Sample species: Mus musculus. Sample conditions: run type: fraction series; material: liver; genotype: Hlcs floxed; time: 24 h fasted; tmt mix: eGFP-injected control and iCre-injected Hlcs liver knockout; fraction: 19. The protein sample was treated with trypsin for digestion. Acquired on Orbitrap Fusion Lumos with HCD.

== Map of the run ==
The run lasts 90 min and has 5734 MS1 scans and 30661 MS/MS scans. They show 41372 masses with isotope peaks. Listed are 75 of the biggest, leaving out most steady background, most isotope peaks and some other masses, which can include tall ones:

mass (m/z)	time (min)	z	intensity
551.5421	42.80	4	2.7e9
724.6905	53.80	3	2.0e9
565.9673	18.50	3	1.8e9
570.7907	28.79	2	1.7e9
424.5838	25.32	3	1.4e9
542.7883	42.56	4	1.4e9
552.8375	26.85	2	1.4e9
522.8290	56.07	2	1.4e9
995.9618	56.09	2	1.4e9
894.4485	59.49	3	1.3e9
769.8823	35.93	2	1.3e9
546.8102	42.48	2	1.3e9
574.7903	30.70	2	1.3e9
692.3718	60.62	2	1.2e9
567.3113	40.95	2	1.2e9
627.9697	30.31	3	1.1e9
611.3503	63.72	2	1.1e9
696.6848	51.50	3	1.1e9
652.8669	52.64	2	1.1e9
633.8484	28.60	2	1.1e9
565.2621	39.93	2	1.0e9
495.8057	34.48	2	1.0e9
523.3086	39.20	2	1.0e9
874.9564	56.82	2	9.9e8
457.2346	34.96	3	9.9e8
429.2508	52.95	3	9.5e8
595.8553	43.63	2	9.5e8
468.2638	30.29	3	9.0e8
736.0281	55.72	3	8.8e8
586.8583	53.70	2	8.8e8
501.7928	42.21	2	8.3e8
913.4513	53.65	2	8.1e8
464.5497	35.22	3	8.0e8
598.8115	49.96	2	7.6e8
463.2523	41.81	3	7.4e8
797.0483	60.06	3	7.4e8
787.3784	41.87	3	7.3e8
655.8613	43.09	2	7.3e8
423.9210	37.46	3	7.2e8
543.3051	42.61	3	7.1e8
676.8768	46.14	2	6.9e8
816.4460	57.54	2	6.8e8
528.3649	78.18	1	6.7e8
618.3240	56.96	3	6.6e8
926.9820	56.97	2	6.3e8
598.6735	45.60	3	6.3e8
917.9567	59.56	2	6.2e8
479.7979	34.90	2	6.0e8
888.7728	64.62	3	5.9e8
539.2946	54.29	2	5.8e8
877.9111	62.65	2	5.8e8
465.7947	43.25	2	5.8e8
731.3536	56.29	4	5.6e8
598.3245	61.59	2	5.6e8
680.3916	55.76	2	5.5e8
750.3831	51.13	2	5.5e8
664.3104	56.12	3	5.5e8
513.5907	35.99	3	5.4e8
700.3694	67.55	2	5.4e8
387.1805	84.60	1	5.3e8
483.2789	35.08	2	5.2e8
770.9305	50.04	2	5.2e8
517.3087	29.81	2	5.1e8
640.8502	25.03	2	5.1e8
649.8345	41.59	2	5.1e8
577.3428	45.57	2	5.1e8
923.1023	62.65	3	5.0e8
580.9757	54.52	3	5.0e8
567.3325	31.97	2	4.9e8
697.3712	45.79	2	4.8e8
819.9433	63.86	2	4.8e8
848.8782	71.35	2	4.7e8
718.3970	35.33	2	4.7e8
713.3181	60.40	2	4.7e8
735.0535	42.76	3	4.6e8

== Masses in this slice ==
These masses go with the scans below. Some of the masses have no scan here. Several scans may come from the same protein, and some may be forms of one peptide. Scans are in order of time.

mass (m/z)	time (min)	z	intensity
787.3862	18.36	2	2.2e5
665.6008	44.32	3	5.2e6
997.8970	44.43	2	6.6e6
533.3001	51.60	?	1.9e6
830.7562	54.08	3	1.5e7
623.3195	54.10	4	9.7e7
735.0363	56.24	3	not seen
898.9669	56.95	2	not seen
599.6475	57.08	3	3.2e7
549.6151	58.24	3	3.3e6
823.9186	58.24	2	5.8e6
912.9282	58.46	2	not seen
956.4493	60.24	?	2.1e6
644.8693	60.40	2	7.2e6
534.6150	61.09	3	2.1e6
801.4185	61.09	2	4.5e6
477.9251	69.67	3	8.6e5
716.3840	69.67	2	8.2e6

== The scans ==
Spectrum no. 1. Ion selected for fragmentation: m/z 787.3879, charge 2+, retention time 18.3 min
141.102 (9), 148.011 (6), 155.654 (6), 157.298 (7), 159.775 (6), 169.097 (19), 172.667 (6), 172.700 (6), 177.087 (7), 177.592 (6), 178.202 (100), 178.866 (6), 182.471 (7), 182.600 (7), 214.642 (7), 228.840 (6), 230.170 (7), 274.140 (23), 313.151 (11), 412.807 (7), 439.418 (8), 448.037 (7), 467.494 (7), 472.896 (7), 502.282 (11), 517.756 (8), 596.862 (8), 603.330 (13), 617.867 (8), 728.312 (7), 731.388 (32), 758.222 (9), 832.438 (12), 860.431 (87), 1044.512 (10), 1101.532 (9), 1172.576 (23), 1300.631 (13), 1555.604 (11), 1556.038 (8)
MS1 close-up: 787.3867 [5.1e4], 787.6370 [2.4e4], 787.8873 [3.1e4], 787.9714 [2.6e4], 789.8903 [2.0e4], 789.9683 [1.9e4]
Peak labels: 177.087 (y2 +AS), 274.140 (y3 +P), 502.282 (b3 +(+229.16)-ANS), 603.330 (b4 +T), 731.388 (b5 +Q), 860.431 (b6 +E), 1044.512 (b8 +PS), 1172.576 (b9 +Q), 1300.631 (b10 +Q), 832.438 (a6), 313.151 (internal PSQ), 230.170 (cleaved tag)
Assignment: (+229.16)-ANSTQEPSQQPAS (confidence 0.99)
From: PDZ and LIM domain protein 5 (Pdlim5, Q8CI51)

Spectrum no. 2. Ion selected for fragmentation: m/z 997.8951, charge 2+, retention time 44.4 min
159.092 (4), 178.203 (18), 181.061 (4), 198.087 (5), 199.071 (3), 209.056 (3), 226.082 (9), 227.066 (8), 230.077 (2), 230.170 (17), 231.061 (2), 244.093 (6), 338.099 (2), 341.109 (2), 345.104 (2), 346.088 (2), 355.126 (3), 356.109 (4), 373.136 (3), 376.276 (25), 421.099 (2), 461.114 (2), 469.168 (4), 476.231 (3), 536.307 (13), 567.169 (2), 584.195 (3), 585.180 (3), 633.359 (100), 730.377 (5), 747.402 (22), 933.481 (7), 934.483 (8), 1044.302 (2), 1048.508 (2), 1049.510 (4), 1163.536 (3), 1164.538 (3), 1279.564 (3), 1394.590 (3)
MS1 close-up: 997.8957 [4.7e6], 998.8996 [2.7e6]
Peak labels: 376.276 (y1 +K(+229.16)), 536.307 (y2 +C(+57.02)), 633.359 (y3 +P), 747.402 (y4 +N), 933.481 (y5 +W), 1048.508 (y6 +D), 1163.536 (y7 +D), 244.093 (b2 +QD), 373.136 (b3 +E), 730.377 (y4-NH3), 226.082 (b2-H2O), 227.066 (b2-NH3), 355.126 (b3-H2O), 356.109 (b3-NH3), 469.168 (b4-H2O), 584.195 (b5-H2O), 585.180 (b5-NH3), 1044.302 (b9-H2O), 230.077 (internal ND), 231.061 (internal DD), 345.104 (internal NDD), 346.088 (internal DDD), 461.114 (internal DDDD), 159.092 (imm. W), 230.170 (cleaved tag), 934.483 (y5 13C), 1164.538 (y7 13C)
Assignment: QDENDDDDDWNPC(+57.02)K(+229.16) (confidence 0.99)
From: Importin subunit beta-1 (Kpnb1, P70168)

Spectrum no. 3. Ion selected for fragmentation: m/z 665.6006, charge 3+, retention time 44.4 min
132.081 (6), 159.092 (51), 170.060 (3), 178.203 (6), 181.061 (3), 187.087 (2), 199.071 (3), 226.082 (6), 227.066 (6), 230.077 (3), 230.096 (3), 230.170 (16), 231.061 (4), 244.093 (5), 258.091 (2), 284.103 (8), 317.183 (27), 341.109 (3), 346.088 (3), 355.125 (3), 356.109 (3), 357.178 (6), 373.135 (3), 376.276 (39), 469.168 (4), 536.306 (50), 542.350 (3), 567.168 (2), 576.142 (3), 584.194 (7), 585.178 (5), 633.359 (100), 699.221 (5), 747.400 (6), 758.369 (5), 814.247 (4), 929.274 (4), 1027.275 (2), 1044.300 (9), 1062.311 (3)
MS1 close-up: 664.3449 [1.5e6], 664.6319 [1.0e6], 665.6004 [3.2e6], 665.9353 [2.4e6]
The same neutral mass as scan 2, in a different charge state and at about the same time. Shared peaks include that scan's b2, b3, y1, y2, y3 and y4.
Peak labels: 376.276 (y1 +K(+229.16)), 536.306 (y2 +C(+57.02)), 633.359 (y3 +P), 317.183 (y3++), 747.400 (y4 +N), 244.093 (b2 +QD), 373.135 (b3 +E), 1062.311 (b9), 226.082 (b2-H2O), 227.066 (b2-NH3), 355.125 (b3-H2O), 356.109 (b3-NH3), 469.168 (b4-H2O), 584.194 (b5-H2O), 585.178 (b5-NH3), 699.221 (b6-H2O), 814.247 (b7-H2O), 929.274 (b8-H2O), 1044.300 (b9-H2O), 230.077 (internal ND), 230.096 (internal PC(+57.02)-CO), 231.061 (internal DD), 258.091 (internal PC(+57.02)), 346.088 (internal DDD), 159.092 (imm. W), 230.170 (cleaved tag)
Assignment: QDENDDDDDWNPC(+57.02)K(+229.16) (confidence 0.99)
From: Importin subunit beta-1 (Kpnb1, P70168)

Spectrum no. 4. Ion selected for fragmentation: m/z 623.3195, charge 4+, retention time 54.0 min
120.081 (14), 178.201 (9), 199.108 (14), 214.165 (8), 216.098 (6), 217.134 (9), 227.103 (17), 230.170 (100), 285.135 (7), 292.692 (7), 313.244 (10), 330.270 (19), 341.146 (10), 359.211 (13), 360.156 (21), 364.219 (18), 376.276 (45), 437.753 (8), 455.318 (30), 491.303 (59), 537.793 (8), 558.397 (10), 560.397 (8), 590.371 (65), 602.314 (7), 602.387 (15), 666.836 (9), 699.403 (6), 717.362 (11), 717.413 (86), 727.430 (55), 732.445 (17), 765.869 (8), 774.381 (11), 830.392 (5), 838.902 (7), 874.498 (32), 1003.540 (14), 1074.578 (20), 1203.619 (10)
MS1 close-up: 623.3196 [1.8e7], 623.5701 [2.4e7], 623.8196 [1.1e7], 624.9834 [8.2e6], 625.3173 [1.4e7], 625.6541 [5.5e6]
Peak labels: 376.276 (y1 +K(+229.16)), 491.303 (y2 +D), 590.371 (y3 +V), 727.430 (y4 +H), 364.219 (y4++), 874.498 (y5 +F), 437.753 (y5++), 1003.540 (y6 +E), 1074.578 (y7 +A), 537.793 (y7++), 1203.619 (y8 +E), 602.314 (y8++), 666.836 (y9++ +E), 717.362 (y10++ +T), 774.381 (y11++ +N), 838.902 (y12++ +E), 455.318 (b2 +K(+229.16)P), 602.387 (b3 +F), 717.413 (b4 +D), 359.211 (b4++), 765.869 (y11-NH3++), 830.392 (y12-NH3++), 292.692 (b3-H2O++), 699.403 (b4-H2O), 330.270 (a1), 199.108 (internal PE-CO), 216.098 (internal NT), 227.103 (internal PE), 285.135 (internal FH), 341.146 (internal PEN), 360.156 (internal PFD), 120.081 (imm. F), 230.170 (cleaved tag)
Assignment: K(+229.16)PFDPENTEEAEFHVDK(+229.16) (confidence 0.90) / (+229.16)-KPFDPENTEEAEFHVDK(+229.16) (confidence 0.05)
The fragments leave the site open.
From: Alpha-1-antitrypsin 1-2 (Serpina1b, P22599)

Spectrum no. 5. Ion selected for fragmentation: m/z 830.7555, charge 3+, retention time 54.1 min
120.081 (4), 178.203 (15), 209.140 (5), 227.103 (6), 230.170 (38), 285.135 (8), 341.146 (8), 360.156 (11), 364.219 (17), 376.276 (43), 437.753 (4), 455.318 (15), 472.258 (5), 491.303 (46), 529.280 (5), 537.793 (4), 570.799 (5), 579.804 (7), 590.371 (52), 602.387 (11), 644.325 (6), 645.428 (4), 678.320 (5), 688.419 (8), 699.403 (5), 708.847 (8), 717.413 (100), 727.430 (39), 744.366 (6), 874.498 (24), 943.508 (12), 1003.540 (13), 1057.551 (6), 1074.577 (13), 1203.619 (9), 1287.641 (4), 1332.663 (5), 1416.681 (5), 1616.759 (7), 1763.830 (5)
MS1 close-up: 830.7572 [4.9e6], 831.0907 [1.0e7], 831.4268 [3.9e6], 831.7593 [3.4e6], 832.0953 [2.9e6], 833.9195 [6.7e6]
The same neutral mass as scan 4, at another charge and at about the same time. A modification may sit on another residue here, which would move the fragments between the two sites. Shared peaks include scan 4's y4, y4++, y5, y5++, y6, y7, y7++ and y8.
Peak labels: 376.276 (y1 +K(+229.16)), 491.303 (y2 +D), 590.371 (y3 +V), 727.430 (y4 +H), 364.219 (y4++), 874.498 (y5 +F), 437.753 (y5++), 1003.540 (y6 +E), 1074.577 (y7 +A), 537.793 (y7++), 1203.619 (y8 +E), 1332.663 (y9 +E), 455.318 (b2 +(+229.16)-KP), 602.387 (b3 +F), 717.413 (b4 +D), 943.508 (b6 +PE), 472.258 (b6++), 1057.551 (b7 +N), 529.280 (b7++), 579.804 (b8++ +T), 1287.641 (b9 +E), 644.325 (b9++), 1416.681 (b10 +E), 708.847 (b10++), 744.366 (b11++ +A), 1616.759 (b12 +E), 1763.830 (b13 +F), 699.403 (b4-H2O), 570.799 (b8-H2O++), 227.103 (internal PE), 285.135 (internal FH), 341.146 (internal PEN), 360.156 (internal PFD), 120.081 (imm. F), 230.170 (cleaved tag)
Assignment: (+229.16)-KPFDPENTEEAEFHVDK(+229.16) (confidence 0.95)
From: Alpha-1-antitrypsin 1-2 (Serpina1b, P22599)

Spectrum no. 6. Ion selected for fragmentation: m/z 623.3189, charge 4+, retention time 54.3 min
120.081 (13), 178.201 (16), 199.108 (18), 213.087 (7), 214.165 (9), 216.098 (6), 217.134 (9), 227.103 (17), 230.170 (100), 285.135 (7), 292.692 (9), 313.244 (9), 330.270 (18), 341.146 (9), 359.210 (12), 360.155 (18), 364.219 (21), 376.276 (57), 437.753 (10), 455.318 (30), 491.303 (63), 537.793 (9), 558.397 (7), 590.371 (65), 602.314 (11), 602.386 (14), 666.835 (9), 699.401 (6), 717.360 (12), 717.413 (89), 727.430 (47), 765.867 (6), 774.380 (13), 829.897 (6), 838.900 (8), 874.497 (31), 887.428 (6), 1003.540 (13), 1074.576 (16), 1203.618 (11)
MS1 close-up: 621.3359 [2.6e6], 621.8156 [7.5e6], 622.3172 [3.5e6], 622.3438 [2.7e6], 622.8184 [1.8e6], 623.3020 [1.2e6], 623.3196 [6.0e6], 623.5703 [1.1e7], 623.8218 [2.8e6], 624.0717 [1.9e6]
Same neutral mass as scan 5, at another charge and at about the same time. A modification may sit on another residue here, which would move the fragments between the two sites. Recurring here: that scan's y4, y4++, y5, y5++, y6, y7, y7++ and y8.
Peak labels: 376.276 (y1 +K(+229.16)), 491.303 (y2 +D), 590.371 (y3 +V), 727.430 (y4 +H), 364.219 (y4++), 874.497 (y5 +F), 437.753 (y5++), 1003.540 (y6 +E), 1074.576 (y7 +A), 537.793 (y7++), 1203.618 (y8 +E), 602.314 (y8++), 666.835 (y9++ +E), 717.360 (y10++ +T), 774.380 (y11++ +N), 838.900 (y12++ +E), 887.428 (y13++ +P), 455.318 (b2 +K(+229.16)P), 602.386 (b3 +F), 717.413 (b4 +D), 359.210 (b4++), 765.867 (y11-NH3++), 829.897 (y12-H2O++), 292.692 (b3-H2O++), 699.401 (b4-H2O), 330.270 (a1), 199.108 (internal PE-CO), 213.087 (internal DP), 216.098 (internal NT), 227.103 (internal PE), 285.135 (internal FH), 341.146 (internal PEN), 360.155 (internal PFD), 120.081 (imm. F), 230.170 (cleaved tag)
Assignment: K(+229.16)PFDPENTEEAEFHVDK(+229.16) (confidence 0.95)
From: Alpha-1-antitrypsin 1-2 (Serpina1b, P22599)

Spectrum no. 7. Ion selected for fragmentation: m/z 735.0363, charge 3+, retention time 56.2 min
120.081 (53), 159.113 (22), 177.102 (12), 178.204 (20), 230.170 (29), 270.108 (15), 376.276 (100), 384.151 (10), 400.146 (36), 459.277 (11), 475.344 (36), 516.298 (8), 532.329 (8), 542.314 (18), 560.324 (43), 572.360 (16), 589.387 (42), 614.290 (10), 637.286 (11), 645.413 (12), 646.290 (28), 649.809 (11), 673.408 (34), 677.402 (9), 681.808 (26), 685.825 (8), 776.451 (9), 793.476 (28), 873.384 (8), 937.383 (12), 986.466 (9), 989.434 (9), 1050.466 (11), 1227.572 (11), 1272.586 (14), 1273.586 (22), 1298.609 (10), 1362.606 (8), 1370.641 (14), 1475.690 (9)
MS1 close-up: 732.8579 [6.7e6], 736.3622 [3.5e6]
Peak labels: 459.277 (b3 +(+229.16)-GAT), 560.324 (b4 +T), 673.408 (b5 +L), 989.434 (y8-CH4SO), 1272.586 (y11-CH4SO), 542.314 (b4-H2O), 532.329 (a4), 645.413 (a5), 230.170 (cleaved tag), 1273.586 (y11-CH4SO 13C)
Assignment: (+229.16)-GATTLPPPSVMM(+15.99)EEVNER (confidence 0.35) / (+229.16)-GATTLPPPSVM(+15.99)MEEVNER (confidence 0.25) / another sequence or form (confidence 0.40)
The fragments leave the site open.
From: Flavin-containing monooxygenase 1 (Fmo1, P50285), if the peptide is right

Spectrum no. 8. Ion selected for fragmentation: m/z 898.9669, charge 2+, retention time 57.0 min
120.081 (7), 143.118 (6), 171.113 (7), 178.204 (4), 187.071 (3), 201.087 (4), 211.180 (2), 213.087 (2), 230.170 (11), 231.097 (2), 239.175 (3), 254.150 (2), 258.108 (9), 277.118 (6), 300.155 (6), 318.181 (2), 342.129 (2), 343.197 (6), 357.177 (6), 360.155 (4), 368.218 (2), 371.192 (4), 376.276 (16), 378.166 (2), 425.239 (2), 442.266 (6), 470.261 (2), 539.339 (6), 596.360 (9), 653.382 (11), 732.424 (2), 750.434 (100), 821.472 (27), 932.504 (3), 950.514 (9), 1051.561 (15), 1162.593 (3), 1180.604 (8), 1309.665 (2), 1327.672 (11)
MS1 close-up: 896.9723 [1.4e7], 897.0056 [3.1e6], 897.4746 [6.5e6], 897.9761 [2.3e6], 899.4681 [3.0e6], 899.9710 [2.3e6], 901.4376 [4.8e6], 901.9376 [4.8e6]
Peak labels: 376.276 (y1 +K(+229.16)), 539.339 (y2 +Y), 596.360 (y3 +G), 653.382 (y4 +G), 750.434 (y5 +P), 821.472 (y6 +A), 950.514 (y7 +E), 1051.561 (y8 +T), 1180.604 (y9 +E), 1327.672 (y10 +F), 171.113 (b2 +VA), 300.155 (b3 +E), 357.177 (b4 +G), 470.261 (b5 +I), 932.504 (y7-H2O), 1162.593 (y9-H2O), 1309.665 (y10-H2O), 143.118 (a2), 442.266 (a5), 187.071 (internal EG), 201.087 (internal AE), 213.087 (internal ET-H2O), 231.097 (internal ET), 258.108 (internal AEG), 277.118 (internal FE), 318.181 (internal GIF), 360.155 (internal FET-H2O), 371.192 (internal AEGI), 378.166 (internal FET), 120.081 (imm. F), 230.170 (cleaved tag)
Assignment: VAEGIFETEAPGGYK(+229.16) (confidence 0.99)
From: Glyoxalase domain-containing protein 4 (Glod4, Q9CPV4)

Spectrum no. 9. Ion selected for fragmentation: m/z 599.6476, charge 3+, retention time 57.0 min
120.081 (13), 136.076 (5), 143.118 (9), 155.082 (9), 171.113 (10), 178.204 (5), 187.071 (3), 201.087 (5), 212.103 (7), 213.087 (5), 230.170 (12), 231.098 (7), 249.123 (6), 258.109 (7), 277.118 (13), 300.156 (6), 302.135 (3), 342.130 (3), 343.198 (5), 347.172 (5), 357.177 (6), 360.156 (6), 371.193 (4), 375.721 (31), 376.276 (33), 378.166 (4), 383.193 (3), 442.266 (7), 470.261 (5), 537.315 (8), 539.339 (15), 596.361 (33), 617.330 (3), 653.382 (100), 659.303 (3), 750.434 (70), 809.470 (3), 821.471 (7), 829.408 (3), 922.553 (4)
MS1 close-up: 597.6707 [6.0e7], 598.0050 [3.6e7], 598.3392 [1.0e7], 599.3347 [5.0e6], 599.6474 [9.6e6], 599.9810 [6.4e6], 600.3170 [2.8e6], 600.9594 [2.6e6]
Same neutral mass as scan 8, at another charge and at about the same time. The peaks in common include scan 8's b4, b5, y1, y2, y3, y4, y5 and y6.
Peak labels: 376.276 (y1 +K(+229.16)), 539.339 (y2 +Y), 596.361 (y3 +G), 653.382 (y4 +G), 750.434 (y5 +P), 375.721 (y5++), 821.471 (y6 +A), 171.113 (b2 +VA), 300.156 (b3 +E), 357.177 (b4 +G), 470.261 (b5 +I), 617.330 (b6 +F), 829.408 (b8-H2O), 143.118 (a2), 442.266 (a5), 155.082 (internal PG), 187.071 (internal EG), 201.087 (internal AE), 212.103 (internal PGG), 213.087 (internal ET-H2O), 231.098 (internal ET), 249.123 (internal FE-CO), 258.109 (internal AEG), 277.118 (internal FE), 302.135 (internal TEA), 360.156 (internal FET-H2O), 371.193 (internal AEGI), 378.166 (internal FET), 120.081 (imm. F), 136.076 (imm. Y), 230.170 (cleaved tag)
Assignment: VAEGIFETEAPGGYK(+229.16) (confidence 0.99)
From: Glyoxalase domain-containing protein 4 (Glod4, Q9CPV4)

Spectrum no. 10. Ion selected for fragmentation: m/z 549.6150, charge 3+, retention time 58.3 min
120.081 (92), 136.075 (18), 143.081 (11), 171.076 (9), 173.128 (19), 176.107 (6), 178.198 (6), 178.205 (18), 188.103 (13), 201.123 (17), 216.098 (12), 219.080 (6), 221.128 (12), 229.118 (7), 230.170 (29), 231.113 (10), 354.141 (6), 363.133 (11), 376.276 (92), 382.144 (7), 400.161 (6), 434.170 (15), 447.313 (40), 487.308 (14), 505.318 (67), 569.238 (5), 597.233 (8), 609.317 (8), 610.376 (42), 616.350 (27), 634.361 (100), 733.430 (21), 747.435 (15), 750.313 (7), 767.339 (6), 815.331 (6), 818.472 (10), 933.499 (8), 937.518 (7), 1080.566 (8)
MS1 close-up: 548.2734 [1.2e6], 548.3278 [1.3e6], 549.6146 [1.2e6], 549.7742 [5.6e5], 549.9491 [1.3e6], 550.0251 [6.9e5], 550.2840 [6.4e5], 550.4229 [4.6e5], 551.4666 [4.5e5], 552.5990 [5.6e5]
Peak labels: 376.276 (y1 +K(+229.16)), 505.318 (y2 +E), 634.361 (y3 +E), 733.430 (y4 +V), 937.518 (y6 +GF), 216.098 (b2 +NT), 363.133 (b3 +M(+15.99)), 434.170 (b4 +A), 597.233 (b5 +Y), 767.339 (b7 +IG), 487.308 (y2-H2O), 616.350 (y3-H2O), 750.313 (b7-NH3), 188.103 (a2), 569.238 (a5), 201.123 (internal VE-CO), 219.080 (internal M(+15.99)A), 229.118 (internal VE), 382.144 (internal M(+15.99)AY), 120.081 (imm. F), 136.075 (imm. Y), 230.170 (cleaved tag)
Assignment: NTM(+15.99)AYIGFVEEK(+229.16) (confidence 0.99)
From: PDZ and LIM domain protein 5 (Pdlim5, Q8CI51)

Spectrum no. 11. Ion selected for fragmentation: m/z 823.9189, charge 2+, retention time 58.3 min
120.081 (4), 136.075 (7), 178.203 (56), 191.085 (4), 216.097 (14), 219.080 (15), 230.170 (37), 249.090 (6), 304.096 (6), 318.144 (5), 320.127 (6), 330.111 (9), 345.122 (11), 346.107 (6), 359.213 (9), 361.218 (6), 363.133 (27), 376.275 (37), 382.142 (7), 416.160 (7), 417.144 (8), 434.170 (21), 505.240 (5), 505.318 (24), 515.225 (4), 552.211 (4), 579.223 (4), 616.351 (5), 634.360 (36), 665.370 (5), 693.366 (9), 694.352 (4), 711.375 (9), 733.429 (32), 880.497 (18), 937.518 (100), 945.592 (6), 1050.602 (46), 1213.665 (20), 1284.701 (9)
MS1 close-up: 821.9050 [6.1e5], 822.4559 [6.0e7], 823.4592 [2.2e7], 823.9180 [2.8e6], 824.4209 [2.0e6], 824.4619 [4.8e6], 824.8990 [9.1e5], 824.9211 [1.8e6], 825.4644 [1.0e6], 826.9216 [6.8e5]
Same neutral mass as scan 10, at another charge and at about the same time. Shared peaks include scan 10's b2, b3, b4, y1, y2, y3, y4 and y6.
Peak labels: 376.275 (y1 +K(+229.16)), 505.318 (y2 +E), 634.360 (y3 +E), 733.429 (y4 +V), 880.497 (y5 +F), 937.518 (y6 +G), 1050.602 (y7 +I), 1213.665 (y8 +Y), 1284.701 (y9 +A), 216.097 (b2 +NT), 363.133 (b3 +M(+15.99)), 434.170 (b4 +A), 616.351 (y3-H2O), 345.122 (b3-H2O), 346.107 (b3-NH3), 416.160 (b4-H2O), 417.144 (b4-NH3), 579.223 (b5-H2O), 191.085 (internal M(+15.99)A-CO), 219.080 (internal M(+15.99)A), 249.090 (internal TM(+15.99)), 320.127 (internal TM(+15.99)A), 382.142 (internal M(+15.99)AY), 120.081 (imm. F), 136.075 (imm. Y), 230.170 (cleaved tag)
Assignment: NTM(+15.99)AYIGFVEEK(+229.16) (confidence 0.99)
From: PDZ and LIM domain protein 5 (Pdlim5, Q8CI51)

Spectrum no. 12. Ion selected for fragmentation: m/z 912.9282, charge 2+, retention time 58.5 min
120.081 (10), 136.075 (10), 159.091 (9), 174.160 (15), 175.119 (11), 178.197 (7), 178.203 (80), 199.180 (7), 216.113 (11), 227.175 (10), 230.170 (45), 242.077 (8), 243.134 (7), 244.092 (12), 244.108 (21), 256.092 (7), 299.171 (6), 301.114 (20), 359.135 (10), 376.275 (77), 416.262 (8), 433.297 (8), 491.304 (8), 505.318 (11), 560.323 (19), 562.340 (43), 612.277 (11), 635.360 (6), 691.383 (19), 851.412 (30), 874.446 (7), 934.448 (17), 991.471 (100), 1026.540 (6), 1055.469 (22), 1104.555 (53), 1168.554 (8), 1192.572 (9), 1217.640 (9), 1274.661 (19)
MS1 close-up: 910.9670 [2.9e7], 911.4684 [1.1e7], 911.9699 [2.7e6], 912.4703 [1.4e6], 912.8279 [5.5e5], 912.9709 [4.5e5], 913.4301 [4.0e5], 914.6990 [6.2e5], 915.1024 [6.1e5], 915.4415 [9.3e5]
Peak labels: 376.275 (y1 +K(+229.16)), 505.318 (y2 +E), 562.340 (y3 +G), 691.383 (y4 +E), 851.412 (y5 +C(+57.02)), 1055.469 (y7 +GM(+15.99)), 1168.554 (y8 +L), 244.108 (b2 +GW), 359.135 (b3 +D), 934.448 (y6-CH4SO), 991.471 (y7-CH4SO), 1104.555 (y8-CH4SO), 1217.640 (y9-CH4SO), 1274.661 (y10-CH4SO), 216.113 (a2), 299.171 (internal QGL), 301.114 (internal DQG), 159.091 (imm. W), 230.170 (cleaved tag)
Assignment: GWDQGLLGM(+15.99)C(+57.02)EGEK(+229.16) (confidence 0.99)
From: Peptidyl-prolyl cis-trans isomerase FKBP2 (Fkbp2, P45878)

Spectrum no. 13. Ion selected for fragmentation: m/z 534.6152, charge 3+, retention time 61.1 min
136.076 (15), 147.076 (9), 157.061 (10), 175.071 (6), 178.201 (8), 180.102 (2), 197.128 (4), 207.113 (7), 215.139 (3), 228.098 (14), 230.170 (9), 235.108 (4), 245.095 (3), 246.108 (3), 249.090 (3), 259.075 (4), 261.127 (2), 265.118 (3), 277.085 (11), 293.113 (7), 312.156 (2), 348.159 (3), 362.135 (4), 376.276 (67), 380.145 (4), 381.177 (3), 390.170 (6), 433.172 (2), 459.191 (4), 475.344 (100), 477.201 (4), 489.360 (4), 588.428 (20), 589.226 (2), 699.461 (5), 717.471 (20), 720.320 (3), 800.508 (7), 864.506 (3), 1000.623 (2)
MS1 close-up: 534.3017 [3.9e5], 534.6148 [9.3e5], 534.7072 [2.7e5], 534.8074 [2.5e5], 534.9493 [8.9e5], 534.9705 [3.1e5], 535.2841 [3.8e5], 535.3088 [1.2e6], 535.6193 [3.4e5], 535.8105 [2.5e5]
Peak labels: 376.276 (y1 +K(+229.16)), 475.344 (y2 +V), 588.428 (y3 +I), 717.471 (y4 +E), 864.506 (y5 +M(+15.99)), 175.071 (b2 +SS), 246.108 (b3 +A), 699.461 (y4-H2O), 800.508 (y5-CH4SO), 1000.623 (y7-CH4SO), 157.061 (b2-H2O), 228.098 (b3-H2O), 720.320 (b7-H2O), 147.076 (a2), 207.113 (internal AY-CO), 235.108 (internal AY), 249.090 (internal M(+15.99)E-CO), 259.075 (internal M(+15.99)E-H2O), 261.127 (internal LM(+15.99)), 265.118 (internal YE-CO), 277.085 (internal M(+15.99)E), 293.113 (internal YE), 348.159 (internal SLM(+15.99)), 362.135 (internal YES-H2O), 380.145 (internal YES), 390.170 (internal LM(+15.99)E), 477.201 (internal ESLM(+15.99)), 136.076 (imm. Y), 230.170 (cleaved tag)
Assignment: SSAYESLM(+15.99)EIVK(+229.16) (confidence 0.99)
From: Importin subunit beta-1 (Kpnb1, P70168)

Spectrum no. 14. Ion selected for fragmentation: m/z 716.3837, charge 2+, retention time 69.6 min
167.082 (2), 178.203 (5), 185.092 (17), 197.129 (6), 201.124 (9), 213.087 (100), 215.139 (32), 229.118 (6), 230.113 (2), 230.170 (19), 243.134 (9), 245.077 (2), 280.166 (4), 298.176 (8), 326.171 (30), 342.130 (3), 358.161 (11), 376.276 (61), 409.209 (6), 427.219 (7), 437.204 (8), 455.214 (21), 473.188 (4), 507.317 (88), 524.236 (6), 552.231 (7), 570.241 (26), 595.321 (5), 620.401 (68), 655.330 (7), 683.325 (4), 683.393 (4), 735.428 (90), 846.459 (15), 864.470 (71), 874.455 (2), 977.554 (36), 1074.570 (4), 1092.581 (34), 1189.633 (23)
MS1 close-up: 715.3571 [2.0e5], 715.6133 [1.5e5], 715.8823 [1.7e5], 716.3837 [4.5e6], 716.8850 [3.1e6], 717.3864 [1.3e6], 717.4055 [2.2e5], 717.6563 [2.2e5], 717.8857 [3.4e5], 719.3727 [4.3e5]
Peak labels: 376.276 (y1 +K(+229.16)), 507.317 (y2 +M), 620.401 (y3 +L), 735.428 (y4 +D), 864.470 (y5 +E), 977.554 (y6 +L), 1092.581 (y7 +D), 1189.633 (y8 +P), 595.321 (y8++), 243.134 (b2 +EL), 455.214 (b4 +PD), 846.459 (y5-H2O), 1074.570 (y7-H2O), 437.204 (b4-H2O), 215.139 (a2), 427.219 (a4), 185.092 (internal PD-CO), 201.124 (internal DL-CO), 213.087 (internal PD), 229.118 (internal DL), 245.077 (internal ED), 326.171 (internal LPD), 358.161 (internal DLE), 473.188 (internal DLED), 570.241 (internal PDLED), 683.325 (internal PDLEDL), 230.170 (cleaved tag)
Assignment: ELPDLEDLMK(+229.16) (confidence 0.99)
From: Glyoxalase domain-containing protein 4 (Glod4, Q9CPV4)

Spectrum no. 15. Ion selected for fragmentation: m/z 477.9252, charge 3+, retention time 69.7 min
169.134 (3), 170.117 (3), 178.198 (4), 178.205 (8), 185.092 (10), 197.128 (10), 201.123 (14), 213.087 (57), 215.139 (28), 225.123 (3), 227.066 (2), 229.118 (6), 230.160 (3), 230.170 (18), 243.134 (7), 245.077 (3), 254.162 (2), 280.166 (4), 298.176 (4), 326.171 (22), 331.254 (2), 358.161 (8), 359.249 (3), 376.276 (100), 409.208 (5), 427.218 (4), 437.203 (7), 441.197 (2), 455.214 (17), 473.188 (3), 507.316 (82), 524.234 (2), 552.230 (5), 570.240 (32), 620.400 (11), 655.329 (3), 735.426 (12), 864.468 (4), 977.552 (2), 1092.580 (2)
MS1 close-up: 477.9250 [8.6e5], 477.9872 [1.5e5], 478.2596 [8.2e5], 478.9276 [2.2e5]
The same neutral mass as scan 14, in a different charge state and at about the same time. The peaks in common include scan 14's b4, y1, y2, y3, y4, y5, y6 and y7.
Peak labels: 376.276 (y1 +K(+229.16)), 507.316 (y2 +M), 254.162 (y2++), 620.400 (y3 +L), 735.426 (y4 +D), 864.468 (y5 +E), 977.552 (y6 +L), 1092.580 (y7 +D), 243.134 (b2 +EL), 455.214 (b4 +PD), 359.249 (y1-NH3), 225.123 (b2-H2O), 437.203 (b4-H2O), 215.139 (a2), 427.218 (a4), 185.092 (internal PD-CO), 201.123 (internal DL-CO), 213.087 (internal PD), 227.066 (internal ED-H2O), 229.118 (internal DL), 245.077 (internal ED), 326.171 (internal LPD), 358.161 (internal DLE), 473.188 (internal DLED), 570.240 (internal PDLED), 230.170 (cleaved tag)
Assignment: ELPDLEDLMK(+229.16) (confidence 0.99)
From: Glyoxalase domain-containing protein 4 (Glod4, Q9CPV4)

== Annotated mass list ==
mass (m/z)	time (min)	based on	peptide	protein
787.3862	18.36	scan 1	(+229.16)-ANSTQEPSQQPAS	Pdlim5
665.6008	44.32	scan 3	QDENDDDDDWNPC(+57.02)K(+229.16)	Kpnb1
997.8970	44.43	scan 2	QDENDDDDDWNPC(+57.02)K(+229.16)	Kpnb1
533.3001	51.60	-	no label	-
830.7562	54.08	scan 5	(+229.16)-KPFDPENTEEAEFHVDK(+229.16)	Serpina1b
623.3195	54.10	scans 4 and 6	K(+229.16)PFDPENTEEAEFHVDK(+229.16)	Serpina1b
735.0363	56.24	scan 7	(+229.16)-GATTLPPPSVMM(+15.99)EEVNER (only a guess)	Fmo1, if the peptide is right
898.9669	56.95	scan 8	VAEGIFETEAPGGYK(+229.16)	Glod4
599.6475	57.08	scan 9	VAEGIFETEAPGGYK(+229.16)	Glod4
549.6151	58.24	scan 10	NTM(+15.99)AYIGFVEEK(+229.16)	Pdlim5
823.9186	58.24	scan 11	NTM(+15.99)AYIGFVEEK(+229.16)	Pdlim5
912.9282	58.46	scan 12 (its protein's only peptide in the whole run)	GWDQGLLGM(+15.99)C(+57.02)EGEK(+229.16)	Fkbp2 (rests on one peptide)
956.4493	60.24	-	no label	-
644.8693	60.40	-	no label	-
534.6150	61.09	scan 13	SSAYESLM(+15.99)EIVK(+229.16)	Kpnb1
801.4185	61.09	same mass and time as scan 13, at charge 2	SSAYESLM(+15.99)EIVK(+229.16)	Kpnb1
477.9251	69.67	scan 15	ELPDLEDLMK(+229.16)	Glod4
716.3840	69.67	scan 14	ELPDLEDLMK(+229.16)	Glod4

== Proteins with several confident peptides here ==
- Scans 1, 10 and 11: 2 peptides of PDZ and LIM domain protein 5 (Pdlim5, Q8CI51). These scans cover residues 306-318 and 446-457 of its 591 residues.
- Scans 2, 3 and 13: 2 peptides of Importin subunit beta-1 (Kpnb1, P70168). These scans cover residues 333-346 and 526-537 of its 876 residues.
- Scans 8, 9, 14 and 15: 2 peptides of Glyoxalase domain-containing protein 4 (Glod4, Q9CPV4). These scans cover residues 110-124 and 210-219 of its 298 residues.